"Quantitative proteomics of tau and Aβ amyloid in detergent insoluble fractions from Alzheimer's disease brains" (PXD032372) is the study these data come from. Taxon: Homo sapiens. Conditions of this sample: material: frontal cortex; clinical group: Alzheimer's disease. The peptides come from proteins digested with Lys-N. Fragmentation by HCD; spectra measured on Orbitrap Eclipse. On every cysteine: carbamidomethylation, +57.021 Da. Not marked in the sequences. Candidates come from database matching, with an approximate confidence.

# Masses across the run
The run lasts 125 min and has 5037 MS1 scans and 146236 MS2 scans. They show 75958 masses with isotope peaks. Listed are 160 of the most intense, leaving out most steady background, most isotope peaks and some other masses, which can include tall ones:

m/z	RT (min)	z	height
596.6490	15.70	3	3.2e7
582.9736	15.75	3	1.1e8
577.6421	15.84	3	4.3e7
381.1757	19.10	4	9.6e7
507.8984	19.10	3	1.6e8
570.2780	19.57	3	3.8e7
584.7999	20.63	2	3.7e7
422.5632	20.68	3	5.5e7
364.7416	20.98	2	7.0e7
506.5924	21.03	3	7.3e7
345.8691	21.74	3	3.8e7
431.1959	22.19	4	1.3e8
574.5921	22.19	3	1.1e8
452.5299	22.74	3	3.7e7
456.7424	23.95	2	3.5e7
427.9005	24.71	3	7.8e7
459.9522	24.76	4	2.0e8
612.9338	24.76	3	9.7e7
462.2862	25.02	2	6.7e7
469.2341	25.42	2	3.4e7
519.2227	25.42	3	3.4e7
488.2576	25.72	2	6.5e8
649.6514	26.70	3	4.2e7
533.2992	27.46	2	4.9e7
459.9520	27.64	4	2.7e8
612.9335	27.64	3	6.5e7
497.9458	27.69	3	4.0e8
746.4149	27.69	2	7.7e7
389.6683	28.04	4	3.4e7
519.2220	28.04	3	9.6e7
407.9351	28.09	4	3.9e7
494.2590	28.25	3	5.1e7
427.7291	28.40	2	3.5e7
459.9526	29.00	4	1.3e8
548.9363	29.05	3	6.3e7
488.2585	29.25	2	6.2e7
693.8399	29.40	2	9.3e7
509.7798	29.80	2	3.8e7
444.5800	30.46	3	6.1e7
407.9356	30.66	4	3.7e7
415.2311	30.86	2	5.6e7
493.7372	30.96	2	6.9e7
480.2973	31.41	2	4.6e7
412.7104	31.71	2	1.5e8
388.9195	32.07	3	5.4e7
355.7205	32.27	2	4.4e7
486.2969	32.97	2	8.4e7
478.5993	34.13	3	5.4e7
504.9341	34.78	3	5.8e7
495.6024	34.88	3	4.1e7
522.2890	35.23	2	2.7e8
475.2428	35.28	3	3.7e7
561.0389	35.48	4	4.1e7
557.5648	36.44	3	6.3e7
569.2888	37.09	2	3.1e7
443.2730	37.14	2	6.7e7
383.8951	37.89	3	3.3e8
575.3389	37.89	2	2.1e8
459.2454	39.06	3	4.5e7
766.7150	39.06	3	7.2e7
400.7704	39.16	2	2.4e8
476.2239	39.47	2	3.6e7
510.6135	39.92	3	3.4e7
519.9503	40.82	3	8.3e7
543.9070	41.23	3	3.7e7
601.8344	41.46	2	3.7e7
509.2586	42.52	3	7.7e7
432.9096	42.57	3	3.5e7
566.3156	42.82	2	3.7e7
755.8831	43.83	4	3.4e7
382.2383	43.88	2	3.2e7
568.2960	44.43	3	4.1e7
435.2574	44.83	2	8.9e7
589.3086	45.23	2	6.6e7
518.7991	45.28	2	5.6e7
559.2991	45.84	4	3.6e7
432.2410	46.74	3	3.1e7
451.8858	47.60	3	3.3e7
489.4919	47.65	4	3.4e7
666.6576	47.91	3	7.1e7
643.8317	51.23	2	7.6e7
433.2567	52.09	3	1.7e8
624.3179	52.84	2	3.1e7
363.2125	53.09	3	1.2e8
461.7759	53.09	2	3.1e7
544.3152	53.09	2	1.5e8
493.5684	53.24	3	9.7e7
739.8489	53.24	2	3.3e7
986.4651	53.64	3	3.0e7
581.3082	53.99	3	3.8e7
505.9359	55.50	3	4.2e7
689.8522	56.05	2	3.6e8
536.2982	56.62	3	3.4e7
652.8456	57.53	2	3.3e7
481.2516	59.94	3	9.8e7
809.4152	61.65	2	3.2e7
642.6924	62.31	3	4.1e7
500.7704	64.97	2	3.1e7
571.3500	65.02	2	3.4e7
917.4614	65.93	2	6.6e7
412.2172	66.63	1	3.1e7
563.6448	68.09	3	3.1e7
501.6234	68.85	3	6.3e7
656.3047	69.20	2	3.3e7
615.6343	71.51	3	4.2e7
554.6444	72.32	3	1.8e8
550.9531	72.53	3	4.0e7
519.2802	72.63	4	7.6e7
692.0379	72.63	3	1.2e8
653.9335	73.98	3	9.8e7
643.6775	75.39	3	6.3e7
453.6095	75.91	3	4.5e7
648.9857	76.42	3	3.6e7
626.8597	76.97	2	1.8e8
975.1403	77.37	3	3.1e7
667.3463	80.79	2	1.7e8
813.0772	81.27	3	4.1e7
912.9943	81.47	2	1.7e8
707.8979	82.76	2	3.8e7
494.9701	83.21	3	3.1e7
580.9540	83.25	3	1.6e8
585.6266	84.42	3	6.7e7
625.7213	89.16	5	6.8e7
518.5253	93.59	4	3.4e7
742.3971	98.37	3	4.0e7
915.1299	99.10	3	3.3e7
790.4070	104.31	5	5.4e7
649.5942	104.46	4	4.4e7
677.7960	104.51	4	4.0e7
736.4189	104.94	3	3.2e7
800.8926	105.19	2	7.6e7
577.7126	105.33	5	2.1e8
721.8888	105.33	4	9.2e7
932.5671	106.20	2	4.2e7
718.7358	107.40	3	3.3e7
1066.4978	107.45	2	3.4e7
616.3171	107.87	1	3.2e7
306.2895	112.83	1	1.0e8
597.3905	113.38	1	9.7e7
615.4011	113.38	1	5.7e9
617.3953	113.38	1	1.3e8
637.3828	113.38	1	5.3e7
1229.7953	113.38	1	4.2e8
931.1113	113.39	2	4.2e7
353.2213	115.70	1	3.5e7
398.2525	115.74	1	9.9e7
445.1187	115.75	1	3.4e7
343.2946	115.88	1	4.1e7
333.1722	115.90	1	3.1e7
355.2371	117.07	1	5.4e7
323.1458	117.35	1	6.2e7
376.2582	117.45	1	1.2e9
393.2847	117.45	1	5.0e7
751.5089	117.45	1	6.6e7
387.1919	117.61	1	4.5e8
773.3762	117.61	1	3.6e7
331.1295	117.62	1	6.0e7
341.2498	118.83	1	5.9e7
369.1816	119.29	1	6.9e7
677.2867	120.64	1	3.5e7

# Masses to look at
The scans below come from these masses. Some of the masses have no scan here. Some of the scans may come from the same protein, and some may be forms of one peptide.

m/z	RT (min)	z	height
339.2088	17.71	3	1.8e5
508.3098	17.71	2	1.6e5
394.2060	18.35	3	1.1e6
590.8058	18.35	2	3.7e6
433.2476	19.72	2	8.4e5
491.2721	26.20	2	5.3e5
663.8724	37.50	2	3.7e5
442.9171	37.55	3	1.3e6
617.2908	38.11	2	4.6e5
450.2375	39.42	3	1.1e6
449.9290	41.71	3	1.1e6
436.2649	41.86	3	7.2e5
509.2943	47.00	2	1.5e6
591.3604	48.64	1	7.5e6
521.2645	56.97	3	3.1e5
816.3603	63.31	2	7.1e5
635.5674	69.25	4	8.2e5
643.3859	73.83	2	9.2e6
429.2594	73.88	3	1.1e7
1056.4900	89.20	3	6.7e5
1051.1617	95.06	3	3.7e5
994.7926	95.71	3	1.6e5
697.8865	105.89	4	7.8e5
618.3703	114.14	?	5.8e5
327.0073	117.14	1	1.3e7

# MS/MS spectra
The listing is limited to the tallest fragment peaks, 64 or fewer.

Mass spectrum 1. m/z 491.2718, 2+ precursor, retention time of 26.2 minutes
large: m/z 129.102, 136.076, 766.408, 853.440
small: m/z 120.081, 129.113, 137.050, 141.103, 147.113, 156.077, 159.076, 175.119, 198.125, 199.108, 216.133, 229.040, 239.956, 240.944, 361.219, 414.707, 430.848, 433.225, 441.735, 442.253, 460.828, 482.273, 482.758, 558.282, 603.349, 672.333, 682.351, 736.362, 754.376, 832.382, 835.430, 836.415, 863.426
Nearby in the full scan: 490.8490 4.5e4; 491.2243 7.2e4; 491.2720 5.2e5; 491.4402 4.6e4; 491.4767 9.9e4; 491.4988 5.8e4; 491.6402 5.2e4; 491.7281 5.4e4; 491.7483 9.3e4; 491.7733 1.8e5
Peak identities:
  361.219 y3
  603.349 y5
  766.408 y6
  853.440 y7
  216.133 b2
  835.430 y7-H2O
  836.415 y7-NH3
  198.125 b2-H2O
  199.108 b2-NH3
  482.758 precursor-NH3 2+
  129.113 immonium R
  136.076 immonium Y
Top candidate: KSYLERSV (confidence 95%)

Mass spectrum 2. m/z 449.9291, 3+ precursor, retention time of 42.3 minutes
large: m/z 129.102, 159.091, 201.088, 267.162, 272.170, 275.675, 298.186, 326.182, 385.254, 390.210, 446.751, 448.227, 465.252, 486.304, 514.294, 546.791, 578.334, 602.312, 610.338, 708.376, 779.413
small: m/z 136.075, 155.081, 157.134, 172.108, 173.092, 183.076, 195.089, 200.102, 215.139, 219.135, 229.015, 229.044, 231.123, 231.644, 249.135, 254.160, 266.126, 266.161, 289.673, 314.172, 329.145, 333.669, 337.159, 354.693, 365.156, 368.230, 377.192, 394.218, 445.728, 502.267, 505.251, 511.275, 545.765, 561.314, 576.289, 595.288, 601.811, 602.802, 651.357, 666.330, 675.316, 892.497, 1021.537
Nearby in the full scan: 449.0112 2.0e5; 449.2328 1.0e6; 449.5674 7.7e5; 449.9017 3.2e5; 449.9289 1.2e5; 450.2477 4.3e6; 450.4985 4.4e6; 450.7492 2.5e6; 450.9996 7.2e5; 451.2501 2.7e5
Peak identities:
  610.338 y10 2+
  136.075 immonium Y
Top candidate: KVKQRIDYANL (confidence 25%)

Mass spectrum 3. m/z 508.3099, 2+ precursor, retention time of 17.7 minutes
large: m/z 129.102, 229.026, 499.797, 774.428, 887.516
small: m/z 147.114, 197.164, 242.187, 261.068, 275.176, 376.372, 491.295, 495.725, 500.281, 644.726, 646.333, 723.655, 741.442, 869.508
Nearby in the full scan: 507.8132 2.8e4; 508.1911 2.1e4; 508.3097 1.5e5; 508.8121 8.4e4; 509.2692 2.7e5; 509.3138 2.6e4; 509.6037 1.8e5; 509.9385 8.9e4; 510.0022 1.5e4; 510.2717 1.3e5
Peak identities:
  147.114 y1
  275.176 y2
  646.333 y5
  774.428 y6
  887.516 y7
  242.187 b2
  741.442 b6
  869.508 b7
  129.102 y1-H2O
  500.281 y4-NH3
  499.797 precursor-NH3 2+
Top candidate: KIKELEQK (confidence 98%)

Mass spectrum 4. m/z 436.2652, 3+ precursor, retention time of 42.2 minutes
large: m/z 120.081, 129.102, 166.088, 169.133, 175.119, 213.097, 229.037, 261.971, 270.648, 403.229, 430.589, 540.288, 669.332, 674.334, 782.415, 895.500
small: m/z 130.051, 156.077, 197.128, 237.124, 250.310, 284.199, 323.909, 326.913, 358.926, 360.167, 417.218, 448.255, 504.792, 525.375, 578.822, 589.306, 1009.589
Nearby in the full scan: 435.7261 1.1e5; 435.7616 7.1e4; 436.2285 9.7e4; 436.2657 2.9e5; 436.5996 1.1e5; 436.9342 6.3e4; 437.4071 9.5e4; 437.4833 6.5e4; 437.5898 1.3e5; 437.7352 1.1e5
Peak identities:
  175.119 y1
  403.229 y3
  540.288 y4
  270.648 y4 2+
  669.332 y5
  782.415 y6
  895.500 y7
  448.255 y7 2+
  504.792 y8 2+
  525.375 b5
  430.589 precursor-NH3 3+
  284.199 internal AVL
Top candidate: KAVLLLEHVER (confidence 99%)

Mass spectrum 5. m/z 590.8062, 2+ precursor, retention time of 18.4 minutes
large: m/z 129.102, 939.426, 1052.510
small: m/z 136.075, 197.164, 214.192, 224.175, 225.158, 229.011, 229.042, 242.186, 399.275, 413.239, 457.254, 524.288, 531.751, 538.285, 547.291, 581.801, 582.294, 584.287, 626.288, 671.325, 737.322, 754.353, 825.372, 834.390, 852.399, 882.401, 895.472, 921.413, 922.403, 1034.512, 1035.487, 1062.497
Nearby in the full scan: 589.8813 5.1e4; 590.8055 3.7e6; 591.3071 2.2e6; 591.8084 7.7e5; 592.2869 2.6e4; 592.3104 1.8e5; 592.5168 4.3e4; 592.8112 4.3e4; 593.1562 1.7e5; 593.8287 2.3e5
Peak identities:
  626.288 y5
  754.353 y6
  882.401 y8
  939.426 y9
  1052.510 y10
  242.186 b2
  413.239 b8 2+
  538.285 b10 2+
  737.322 y6-NH3
  921.413 y9-H2O
  922.403 y9-NH3
  1034.512 y10-H2O
  1035.487 y10-NH3
  224.175 b2-H2O
  225.158 b2-NH3
  895.472 b9-NH3
  214.192 a2
  581.801 precursor-H2O 2+
  582.294 precursor-NH3 2+
  136.075 immonium Y
Top candidate: KIGGAQNRSYS (confidence 99%)

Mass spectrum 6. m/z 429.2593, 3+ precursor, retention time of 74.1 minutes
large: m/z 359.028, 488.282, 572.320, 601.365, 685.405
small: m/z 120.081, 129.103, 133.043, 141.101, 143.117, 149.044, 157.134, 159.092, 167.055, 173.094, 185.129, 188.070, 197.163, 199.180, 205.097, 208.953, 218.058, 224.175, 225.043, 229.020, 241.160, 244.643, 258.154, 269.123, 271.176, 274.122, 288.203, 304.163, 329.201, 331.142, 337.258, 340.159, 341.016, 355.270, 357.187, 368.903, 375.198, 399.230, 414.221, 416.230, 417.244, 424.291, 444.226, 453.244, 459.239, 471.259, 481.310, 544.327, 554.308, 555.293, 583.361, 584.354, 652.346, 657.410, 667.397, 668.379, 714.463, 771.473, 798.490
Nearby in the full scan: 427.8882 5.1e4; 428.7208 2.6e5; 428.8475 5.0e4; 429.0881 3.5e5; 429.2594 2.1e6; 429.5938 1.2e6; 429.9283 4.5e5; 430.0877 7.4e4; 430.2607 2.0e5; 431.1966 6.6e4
Peak identities:
  288.203 y2
  417.244 y3
  488.282 y4
  244.643 y4 2+
  601.365 y5
  771.473 y7
  355.270 b3
  258.154 b4 2+
  572.320 b5
  685.405 b6
  798.490 b7
  271.176 y2-NH3
  399.230 y3-H2O
  471.259 y4-NH3
  583.361 y5-H2O
  224.175 b2-H2O
  337.258 b3-H2O
  554.308 b5-H2O
  555.293 b5-NH3
  667.397 b6-H2O
  668.379 b6-NH3
  544.327 a5
  657.410 a6
  157.134 internal LA-CO
  185.129 internal LA
  218.058 internal CG
  274.122 internal LC
  331.142 internal LCG
  357.187 internal AER
  444.226 internal LLCG
  133.043 immonium C(cam)
Top candidate: KLLCGLLAERL (confidence 99%)

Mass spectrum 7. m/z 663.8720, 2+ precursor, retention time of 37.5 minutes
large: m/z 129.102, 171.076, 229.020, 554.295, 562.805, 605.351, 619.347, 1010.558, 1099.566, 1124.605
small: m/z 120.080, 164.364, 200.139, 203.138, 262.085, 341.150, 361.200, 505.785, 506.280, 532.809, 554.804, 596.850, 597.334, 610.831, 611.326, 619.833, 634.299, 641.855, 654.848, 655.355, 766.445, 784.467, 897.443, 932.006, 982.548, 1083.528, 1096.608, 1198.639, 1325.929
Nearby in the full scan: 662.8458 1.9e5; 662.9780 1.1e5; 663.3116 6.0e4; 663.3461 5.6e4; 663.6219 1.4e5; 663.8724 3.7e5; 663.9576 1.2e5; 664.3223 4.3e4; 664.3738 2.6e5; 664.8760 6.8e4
Peak identities:
  203.138 y2
  1099.566 y10
  1198.639 y11
  784.467 b7
  1010.558 b9
  505.785 b9 2+
  1124.605 b10
  562.805 b10 2+
  619.347 b11 2+
  554.295 b10-NH3 2+
  610.831 b11-NH3 2+
  1096.608 a10
  655.355 precursor-NH3 2+
Top candidate: KVGIRETPENLA (confidence 99%)

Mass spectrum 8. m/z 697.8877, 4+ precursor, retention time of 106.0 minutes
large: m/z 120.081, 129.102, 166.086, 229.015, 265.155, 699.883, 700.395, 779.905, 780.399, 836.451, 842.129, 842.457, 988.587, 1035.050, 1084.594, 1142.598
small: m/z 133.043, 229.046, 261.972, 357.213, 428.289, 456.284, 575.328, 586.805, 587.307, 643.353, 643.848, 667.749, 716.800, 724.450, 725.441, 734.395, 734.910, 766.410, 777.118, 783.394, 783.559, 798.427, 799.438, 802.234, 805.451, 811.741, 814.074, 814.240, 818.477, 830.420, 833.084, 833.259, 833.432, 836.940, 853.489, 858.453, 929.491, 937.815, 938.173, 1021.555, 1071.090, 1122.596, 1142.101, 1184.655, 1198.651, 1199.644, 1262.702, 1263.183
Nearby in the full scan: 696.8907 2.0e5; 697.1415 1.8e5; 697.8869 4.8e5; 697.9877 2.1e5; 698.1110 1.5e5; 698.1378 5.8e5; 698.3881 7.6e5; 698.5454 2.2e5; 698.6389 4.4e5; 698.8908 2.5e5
Peak identities:
  166.086 y1
  265.155 y2
  818.477 y7
  988.587 y9
  357.213 b3
  456.284 b4
  586.805 b10 2+
  643.353 b11 2+
  699.883 b12 2+
  779.905 b13 2+
  836.451 b14 2+
  929.491 b16 2+
  1142.101 b20 2+
  1198.651 b21 2+
  799.438 b21 3+
  1262.702 b22 2+
  842.129 b22 3+
  428.289 a4
  120.081 immonium F
  133.043 immonium C(cam)
  587.307 b10 2+ isotope
  842.457 b22 3+ isotope
  1142.598 b20 2+ isotope
Top candidate: KIDVPANRYDLLCLEGLVRGLQVF (confidence 99%)

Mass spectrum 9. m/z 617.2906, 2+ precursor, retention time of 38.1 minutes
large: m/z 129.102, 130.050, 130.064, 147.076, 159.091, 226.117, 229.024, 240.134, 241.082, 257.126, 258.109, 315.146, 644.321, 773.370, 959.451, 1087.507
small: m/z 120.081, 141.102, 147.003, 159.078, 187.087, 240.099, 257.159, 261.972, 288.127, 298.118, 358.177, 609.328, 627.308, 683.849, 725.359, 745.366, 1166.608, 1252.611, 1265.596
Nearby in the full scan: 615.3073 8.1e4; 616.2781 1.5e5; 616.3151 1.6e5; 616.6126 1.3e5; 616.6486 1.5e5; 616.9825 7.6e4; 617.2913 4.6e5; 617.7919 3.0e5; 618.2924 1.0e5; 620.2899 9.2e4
Peak identities:
  147.076 y1
  644.321 b6
  773.370 b7
  959.451 b8
  1087.507 b9
  130.050 y1-NH3
  257.126 y2-H2O
  258.109 y2-NH3
  240.134 b2-H2O
  627.308 b6-NH3
  315.146 internal WQ
  159.091 immonium W
Top candidate: KESEAVEWQQ (confidence 90%)

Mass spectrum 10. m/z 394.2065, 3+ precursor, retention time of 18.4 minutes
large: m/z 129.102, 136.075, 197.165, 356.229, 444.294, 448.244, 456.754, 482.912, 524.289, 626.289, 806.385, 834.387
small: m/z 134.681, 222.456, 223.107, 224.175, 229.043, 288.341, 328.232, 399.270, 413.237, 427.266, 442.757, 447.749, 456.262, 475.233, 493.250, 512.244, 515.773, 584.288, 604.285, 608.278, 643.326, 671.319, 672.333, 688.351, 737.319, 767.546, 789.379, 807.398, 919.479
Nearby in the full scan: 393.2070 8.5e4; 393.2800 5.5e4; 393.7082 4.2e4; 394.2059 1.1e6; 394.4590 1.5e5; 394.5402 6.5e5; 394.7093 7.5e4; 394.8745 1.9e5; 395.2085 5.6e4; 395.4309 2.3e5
Peak identities:
  512.244 y4
  626.289 y5
  356.229 b4
  427.266 b5
  413.237 b8 2+
  456.754 b9 2+
  608.278 y5-H2O
  737.319 y6-NH3
  224.175 b2-H2O
  447.749 b9-H2O 2+
  448.244 b9-NH3 2+
  328.232 a4
  399.270 a5
  136.075 immonium Y
Top candidate: KIGGAQNRSYS (confidence 99%)

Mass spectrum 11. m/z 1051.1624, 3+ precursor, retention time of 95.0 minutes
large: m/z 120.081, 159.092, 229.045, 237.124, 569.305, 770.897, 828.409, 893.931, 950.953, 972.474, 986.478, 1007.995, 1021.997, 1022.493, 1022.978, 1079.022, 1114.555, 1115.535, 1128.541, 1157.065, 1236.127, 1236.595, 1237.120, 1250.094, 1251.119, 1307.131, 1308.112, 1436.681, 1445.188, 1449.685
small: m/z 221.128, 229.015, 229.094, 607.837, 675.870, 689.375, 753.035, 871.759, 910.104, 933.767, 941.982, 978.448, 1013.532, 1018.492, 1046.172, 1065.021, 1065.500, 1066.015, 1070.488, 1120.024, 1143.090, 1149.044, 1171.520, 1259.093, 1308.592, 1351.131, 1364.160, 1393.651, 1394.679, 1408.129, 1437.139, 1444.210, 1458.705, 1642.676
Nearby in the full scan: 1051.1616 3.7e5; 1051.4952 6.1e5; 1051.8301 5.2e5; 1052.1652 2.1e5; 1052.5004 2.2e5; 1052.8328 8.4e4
Peak identities:
  237.124 y2
  569.305 b5
  607.837 b10 2+
  689.375 b11 2+
  770.897 b12 2+
  828.409 b13 2+
  893.931 b14 2+
  950.953 b15 2+
  986.478 b16 2+
  1021.997 b17 2+
  1079.022 b18 2+
  1128.541 b19 2+
  1157.065 b20 2+
  1250.094 b21 2+
  1307.131 b22 2+
  1364.160 b23 2+
  978.448 y9-NH3
  1070.488 b18-NH3 2+
  1120.024 b19-NH3 2+
  1449.685 b25-NH3 2+
  229.094 internal NN
  120.081 immonium F
  159.092 immonium W
  1022.493 b17 2+ isotope
Top candidate: RISPDRVYINYYDMNAANVGWNNSTFA (confidence 99%)

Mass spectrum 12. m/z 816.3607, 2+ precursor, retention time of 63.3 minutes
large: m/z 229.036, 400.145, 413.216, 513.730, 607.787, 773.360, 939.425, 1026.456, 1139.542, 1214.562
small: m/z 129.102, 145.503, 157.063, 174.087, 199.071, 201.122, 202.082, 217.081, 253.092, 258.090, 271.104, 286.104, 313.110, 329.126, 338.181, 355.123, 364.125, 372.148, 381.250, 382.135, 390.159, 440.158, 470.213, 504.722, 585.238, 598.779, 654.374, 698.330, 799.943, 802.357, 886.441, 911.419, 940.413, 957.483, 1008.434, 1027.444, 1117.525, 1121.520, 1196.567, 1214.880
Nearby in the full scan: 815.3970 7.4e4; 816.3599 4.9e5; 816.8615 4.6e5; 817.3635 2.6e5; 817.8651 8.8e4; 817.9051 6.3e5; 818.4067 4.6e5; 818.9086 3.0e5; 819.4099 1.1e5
Peak identities:
  413.216 y4
  773.360 y7
  886.441 y8
  957.483 y9
  1117.525 y10
  1214.562 y11
  607.787 y11 2+
  202.082 b3
  1196.567 y11-H2O
  598.779 y11-H2O 2+
  271.104 b4-H2O
  400.145 b5-H2O
  174.087 a3
  199.071 internal SE-H2O
  201.122 internal SL
  217.081 internal SE
  258.090 internal PC
  329.126 internal PCA
  338.181 internal SLH
Top candidate: GGSSEPCALCSLHSIG (confidence 90%)

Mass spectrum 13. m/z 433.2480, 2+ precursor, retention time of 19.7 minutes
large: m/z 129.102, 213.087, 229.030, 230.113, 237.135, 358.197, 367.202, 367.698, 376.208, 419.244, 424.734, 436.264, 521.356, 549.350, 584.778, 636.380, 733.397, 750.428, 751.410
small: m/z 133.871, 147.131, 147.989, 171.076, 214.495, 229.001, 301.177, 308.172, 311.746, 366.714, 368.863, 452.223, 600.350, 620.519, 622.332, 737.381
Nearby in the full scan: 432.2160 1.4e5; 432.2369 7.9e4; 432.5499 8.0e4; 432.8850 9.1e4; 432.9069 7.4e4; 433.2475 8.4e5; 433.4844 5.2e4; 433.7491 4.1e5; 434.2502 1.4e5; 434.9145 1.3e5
Peak identities:
  230.113 y2
  737.381 y7
  436.264 b4
  549.350 b5
  636.380 b6
  750.428 b7
  213.087 y2-NH3
  419.244 b4-NH3
  733.397 b7-NH3
  366.714 b7-H2O 2+
  367.202 b7-NH3 2+
  521.356 a5
  424.734 precursor-NH3 2+
  308.172 internal AVH
  452.223 internal HISN
Top candidate: KAVHISNP (confidence 99%)

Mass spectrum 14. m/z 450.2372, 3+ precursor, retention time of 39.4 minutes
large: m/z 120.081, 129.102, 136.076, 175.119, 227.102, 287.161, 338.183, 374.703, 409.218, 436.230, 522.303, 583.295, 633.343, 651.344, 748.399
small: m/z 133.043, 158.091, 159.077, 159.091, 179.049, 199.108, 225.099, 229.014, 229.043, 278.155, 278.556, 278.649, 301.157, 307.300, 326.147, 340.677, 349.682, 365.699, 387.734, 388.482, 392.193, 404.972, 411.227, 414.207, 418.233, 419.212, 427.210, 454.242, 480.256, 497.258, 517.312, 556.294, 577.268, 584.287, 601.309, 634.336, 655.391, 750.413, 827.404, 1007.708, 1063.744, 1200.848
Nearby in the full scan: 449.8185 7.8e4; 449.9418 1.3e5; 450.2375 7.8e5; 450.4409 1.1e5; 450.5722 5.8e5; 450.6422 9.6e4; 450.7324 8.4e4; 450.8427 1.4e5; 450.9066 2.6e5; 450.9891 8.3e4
Peak identities:
  175.119 y1
  338.183 y2
  409.218 y3
  522.303 y4
  651.344 y5
  748.399 y6
  374.703 y6 2+
  454.242 b4
  601.309 b5
  301.157 b5 2+
  349.682 b6 2+
  827.404 b7
  414.207 b7 2+
  158.091 y1-NH3
  392.193 y3-NH3
  633.343 y5-H2O
  365.699 y6-H2O 2+
  199.108 b2-NH3
  436.230 b4-H2O
  583.295 b5-H2O
  584.287 b5-NH3
  340.677 b6-H2O 2+
  497.258 b9-H2O 2+
  225.099 internal SH
  227.102 internal PE
  326.147 internal SHT
  120.081 immonium F
  136.076 immonium Y
Top candidate: KSHTFPELAYR (confidence 99%)

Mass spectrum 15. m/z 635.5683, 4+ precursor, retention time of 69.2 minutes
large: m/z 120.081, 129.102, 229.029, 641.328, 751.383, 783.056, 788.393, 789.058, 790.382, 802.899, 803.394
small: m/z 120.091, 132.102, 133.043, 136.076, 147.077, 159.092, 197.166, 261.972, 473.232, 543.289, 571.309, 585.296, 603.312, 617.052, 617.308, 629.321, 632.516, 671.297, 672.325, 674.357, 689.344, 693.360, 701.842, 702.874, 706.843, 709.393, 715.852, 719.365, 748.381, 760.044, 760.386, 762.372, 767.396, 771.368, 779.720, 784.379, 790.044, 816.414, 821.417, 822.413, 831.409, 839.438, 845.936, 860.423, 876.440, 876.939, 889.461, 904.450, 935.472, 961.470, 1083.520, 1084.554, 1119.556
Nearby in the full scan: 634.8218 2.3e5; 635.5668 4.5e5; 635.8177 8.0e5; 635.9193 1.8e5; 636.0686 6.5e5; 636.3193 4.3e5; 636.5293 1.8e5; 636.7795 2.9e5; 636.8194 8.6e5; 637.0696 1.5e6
Peak identities:
  603.312 y6
  674.357 y7
  821.417 y8
  802.899 y15 2+
  876.440 y16 2+
  473.232 b5
  641.328 b7
  788.393 b8
  935.472 b9
  760.044 b21 3+
  789.058 b22 3+
  771.368 b8-NH3
  617.308 internal PAFFPG
  671.297 internal PGRCAE
  120.081 immonium F
  133.043 immonium C(cam)
  803.394 y15 2+ isotope
  876.939 y16 2+ isotope
Top candidate: KASEGPAFFPGRCAEIFARGQSVG (confidence 90%)

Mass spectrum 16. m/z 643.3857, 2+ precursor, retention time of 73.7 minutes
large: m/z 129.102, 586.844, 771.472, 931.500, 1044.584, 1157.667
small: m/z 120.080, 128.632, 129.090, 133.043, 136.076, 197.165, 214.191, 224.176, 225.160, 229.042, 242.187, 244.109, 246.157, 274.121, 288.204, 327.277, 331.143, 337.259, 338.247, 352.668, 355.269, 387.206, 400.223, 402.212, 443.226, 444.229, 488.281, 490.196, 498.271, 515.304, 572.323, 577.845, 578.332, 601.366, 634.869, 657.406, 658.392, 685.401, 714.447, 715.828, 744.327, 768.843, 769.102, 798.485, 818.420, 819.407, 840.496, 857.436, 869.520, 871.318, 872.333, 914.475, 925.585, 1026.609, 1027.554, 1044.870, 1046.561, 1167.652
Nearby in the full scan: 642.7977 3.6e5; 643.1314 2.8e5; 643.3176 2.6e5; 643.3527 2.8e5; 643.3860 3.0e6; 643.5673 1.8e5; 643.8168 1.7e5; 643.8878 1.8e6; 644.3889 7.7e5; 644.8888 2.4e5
Same neutral mass as scan 6, in a different charge state and at about the same time. Recurring here: scan 6's b3, b5, b6, b7, y2, y4, y5 and y7.
Peak identities:
  288.204 y2
  488.281 y4
  601.366 y5
  714.447 y6
  771.472 y7
  931.500 y8
  1044.584 y9
  1157.667 y10
  242.187 b2
  355.269 b3
  515.304 b4
  572.323 b5
  685.401 b6
  798.485 b7
  869.520 b8
  577.845 b10 2+
  400.223 y3-NH3
  914.475 y8-NH3
  1027.554 y9-NH3
  224.176 b2-H2O
  225.160 b2-NH3
  337.259 b3-H2O
  338.247 b3-NH3
  498.271 b4-NH3
  214.191 a2
  327.277 a3
  657.406 a6
  634.869 precursor-NH3 2+
  274.121 internal LC
  331.143 internal LCG
  387.206 internal LLC
  444.229 internal LLCG
  133.043 immonium C(cam)
Top candidate: KLLCGLLAERL (confidence 99%)

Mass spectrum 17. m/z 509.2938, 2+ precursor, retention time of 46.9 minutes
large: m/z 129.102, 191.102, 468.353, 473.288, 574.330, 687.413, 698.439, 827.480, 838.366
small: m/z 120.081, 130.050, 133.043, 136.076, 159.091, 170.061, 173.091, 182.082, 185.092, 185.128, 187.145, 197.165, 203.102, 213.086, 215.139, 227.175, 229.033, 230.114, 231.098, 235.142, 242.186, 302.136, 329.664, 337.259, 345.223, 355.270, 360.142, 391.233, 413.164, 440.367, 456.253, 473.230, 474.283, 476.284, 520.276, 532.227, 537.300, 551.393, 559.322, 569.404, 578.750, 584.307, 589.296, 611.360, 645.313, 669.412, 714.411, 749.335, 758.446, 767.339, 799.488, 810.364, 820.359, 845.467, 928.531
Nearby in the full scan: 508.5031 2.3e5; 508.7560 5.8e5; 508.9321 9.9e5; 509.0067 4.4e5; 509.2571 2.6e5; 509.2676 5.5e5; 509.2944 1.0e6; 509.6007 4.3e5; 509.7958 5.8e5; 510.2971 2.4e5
Peak identities:
  191.102 y2
  242.186 b2
  355.270 b3
  468.353 b4
  569.404 b5
  698.439 b6
  827.480 b7
  928.531 b8
  173.091 y2-H2O
  302.136 y3-H2O
  532.227 y5-H2O
  645.313 y6-H2O
  337.259 b3-H2O
  551.393 b5-H2O
  456.253 b8-NH3 2+
  799.488 a7
  360.142 internal TEE
Top candidate: KLIITEETA (confidence 99%)
Likely interfering peptide: KYVECSALTQRGL (3+), giving y3 345.223, b3 391.233, b4 520.276, y5 574.330, y6 687.413, y7 758.446, b6 767.339

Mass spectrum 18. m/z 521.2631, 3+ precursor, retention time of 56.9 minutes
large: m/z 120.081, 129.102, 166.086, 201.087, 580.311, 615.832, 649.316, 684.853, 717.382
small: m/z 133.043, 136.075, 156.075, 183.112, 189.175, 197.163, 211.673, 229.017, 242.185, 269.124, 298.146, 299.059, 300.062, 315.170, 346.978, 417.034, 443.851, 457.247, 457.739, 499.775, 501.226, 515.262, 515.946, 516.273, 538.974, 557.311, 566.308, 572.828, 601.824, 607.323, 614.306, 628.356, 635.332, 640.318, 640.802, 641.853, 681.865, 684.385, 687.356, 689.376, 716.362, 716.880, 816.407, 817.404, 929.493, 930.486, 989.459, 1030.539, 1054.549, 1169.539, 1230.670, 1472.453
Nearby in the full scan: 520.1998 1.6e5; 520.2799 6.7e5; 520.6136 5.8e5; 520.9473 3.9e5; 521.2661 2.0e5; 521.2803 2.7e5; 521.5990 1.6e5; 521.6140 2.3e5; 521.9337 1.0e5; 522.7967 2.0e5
Peak identities:
  166.086 y1
  689.376 y6
  315.170 b3
  501.226 b5
  614.306 b6
  515.262 b9 2+
  649.316 b12 2+
  298.146 b3-NH3
  640.318 b12-H2O 2+
  640.802 b12-NH3 2+
  269.124 internal GPN
  120.081 immonium F
  133.043 immonium C(cam)
Top candidate: KGEGEICVRGPNVF (confidence 99%)

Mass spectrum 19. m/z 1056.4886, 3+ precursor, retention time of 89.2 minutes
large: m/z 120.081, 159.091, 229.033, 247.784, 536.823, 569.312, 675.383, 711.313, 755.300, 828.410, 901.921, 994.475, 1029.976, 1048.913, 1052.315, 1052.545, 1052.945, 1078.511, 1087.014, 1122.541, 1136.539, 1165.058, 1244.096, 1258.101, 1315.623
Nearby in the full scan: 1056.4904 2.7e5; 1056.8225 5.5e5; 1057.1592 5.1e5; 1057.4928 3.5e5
Against scan 11, this peptide measures about 15.98 Da heavier. The peaks in common include scan 11's b5 and b13 2+. Shifted by that mass, divided by the ion's charge: scan 11's b14 2+ to 901.921, b16 2+ to 994.475, b17 2+ to 1029.976, b18 2+ to 1087.014, b19 2+ to 1136.539.
Peak identities:
  569.312 b5
  828.410 b13 2+
  901.921 b14 2+
  994.475 b16 2+
  1029.976 b17 2+
  1087.014 b18 2+
  1136.539 b19 2+
  1165.058 b20 2+
  1258.101 b21 2+
  1078.511 b18-NH3 2+
  120.081 immonium F
  159.091 immonium W
Top candidate: RISPDRVYINYYDM[+15.9949]NAANVGWNNSTFA (confidence 90%)

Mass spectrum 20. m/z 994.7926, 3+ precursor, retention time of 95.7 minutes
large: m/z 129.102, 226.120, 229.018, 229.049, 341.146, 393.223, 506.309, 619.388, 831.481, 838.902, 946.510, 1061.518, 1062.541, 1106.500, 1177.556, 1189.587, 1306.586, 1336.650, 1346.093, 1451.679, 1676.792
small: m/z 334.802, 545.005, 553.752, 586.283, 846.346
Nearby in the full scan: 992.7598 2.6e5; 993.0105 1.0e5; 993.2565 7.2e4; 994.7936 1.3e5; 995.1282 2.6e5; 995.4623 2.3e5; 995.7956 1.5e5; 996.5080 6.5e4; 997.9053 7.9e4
Peak identities:
  393.223 y3
  506.309 y4
  619.388 y5
  831.481 y7
  946.510 y8
  1061.518 y9
  1189.587 y10
  1336.650 y11
  1451.679 y12
  1676.792 y14
  838.902 y14 2+
  586.283 b6
  1106.500 b10
  553.752 b10 2+
  1177.556 b11
  1306.586 b12
  226.120 b2-H2O
  341.146 internal PQD
Top candidate: KDAAAEYDELAEPQDFQDDPDIIAFR (confidence 99%)

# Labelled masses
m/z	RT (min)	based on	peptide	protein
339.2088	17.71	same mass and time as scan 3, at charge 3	KIKELEQK	PFDN1
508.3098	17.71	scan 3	KIKELEQK	PFDN1
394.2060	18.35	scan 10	KIGGAQNRSYS	MIF
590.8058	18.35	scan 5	KIGGAQNRSYS	MIF
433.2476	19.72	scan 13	KAVHISNP	FARSB
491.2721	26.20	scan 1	KSYLERSV	PFDN1
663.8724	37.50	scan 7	KVGIRETPENLA	FARSB
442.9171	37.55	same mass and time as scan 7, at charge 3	KVGIRETPENLA	FARSB
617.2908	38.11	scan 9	KESEAVEWQQ	MSN
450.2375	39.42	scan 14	KSHTFPELAYR	FARSB
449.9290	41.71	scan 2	KVKQRIDYANL (only a guess)	-
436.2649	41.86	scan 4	KAVLLLEHVER	ACSL6
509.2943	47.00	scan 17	KLIITEETA	FARSB
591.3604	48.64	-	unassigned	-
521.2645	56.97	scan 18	KGEGEICVRGPNVF	ACSL6
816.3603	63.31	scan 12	GGSSEPCALCSLHSIG	MIF
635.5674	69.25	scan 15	KASEGPAFFPGRCAEIFARGQSVG	FARSB
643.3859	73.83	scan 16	KLLCGLLAERL	MIF
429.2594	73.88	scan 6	KLLCGLLAERL	MIF
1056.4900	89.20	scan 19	RISPDRVYINYYDM[+15.9949]NAANVGWNNSTFA	MIF
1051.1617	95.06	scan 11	RISPDRVYINYYDMNAANVGWNNSTFA	MIF
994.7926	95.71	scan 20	KDAAAEYDELAEPQDFQDDPDIIAFR	DCTN4
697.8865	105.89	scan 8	KIDVPANRYDLLCLEGLVRGLQVF	FARSB
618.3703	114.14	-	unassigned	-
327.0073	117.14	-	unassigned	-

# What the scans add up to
- Scans 1 and 3: 2 peptides of Prefoldin subunit 1 (PFDN1, O60925). These scans cover residues 90-105 of its 122 residues.
- Scans 4 and 18: 2 peptides of Long-chain-fatty-acid--CoA ligase 6 (ACSL6, Q9UKU0). These scans cover residues 205-215 and 503-516 of its 697 residues.
- Scans 5, 6, 10, 11, 12, 16 and 19: 4 peptides of Macrophage migration inhibitory factor (MIF, P14174). These scans cover residues 51-115 of its 115 residues.
- Scans 7, 8, 13, 14, 15 and 17: 6 peptides of Phenylalanine--tRNA ligase beta subunit (FARSB, Q9NSD9). These scans cover residues 64-87, 107-115, 295-305, 317-328, 435-442 and 536-559 of its 589 residues.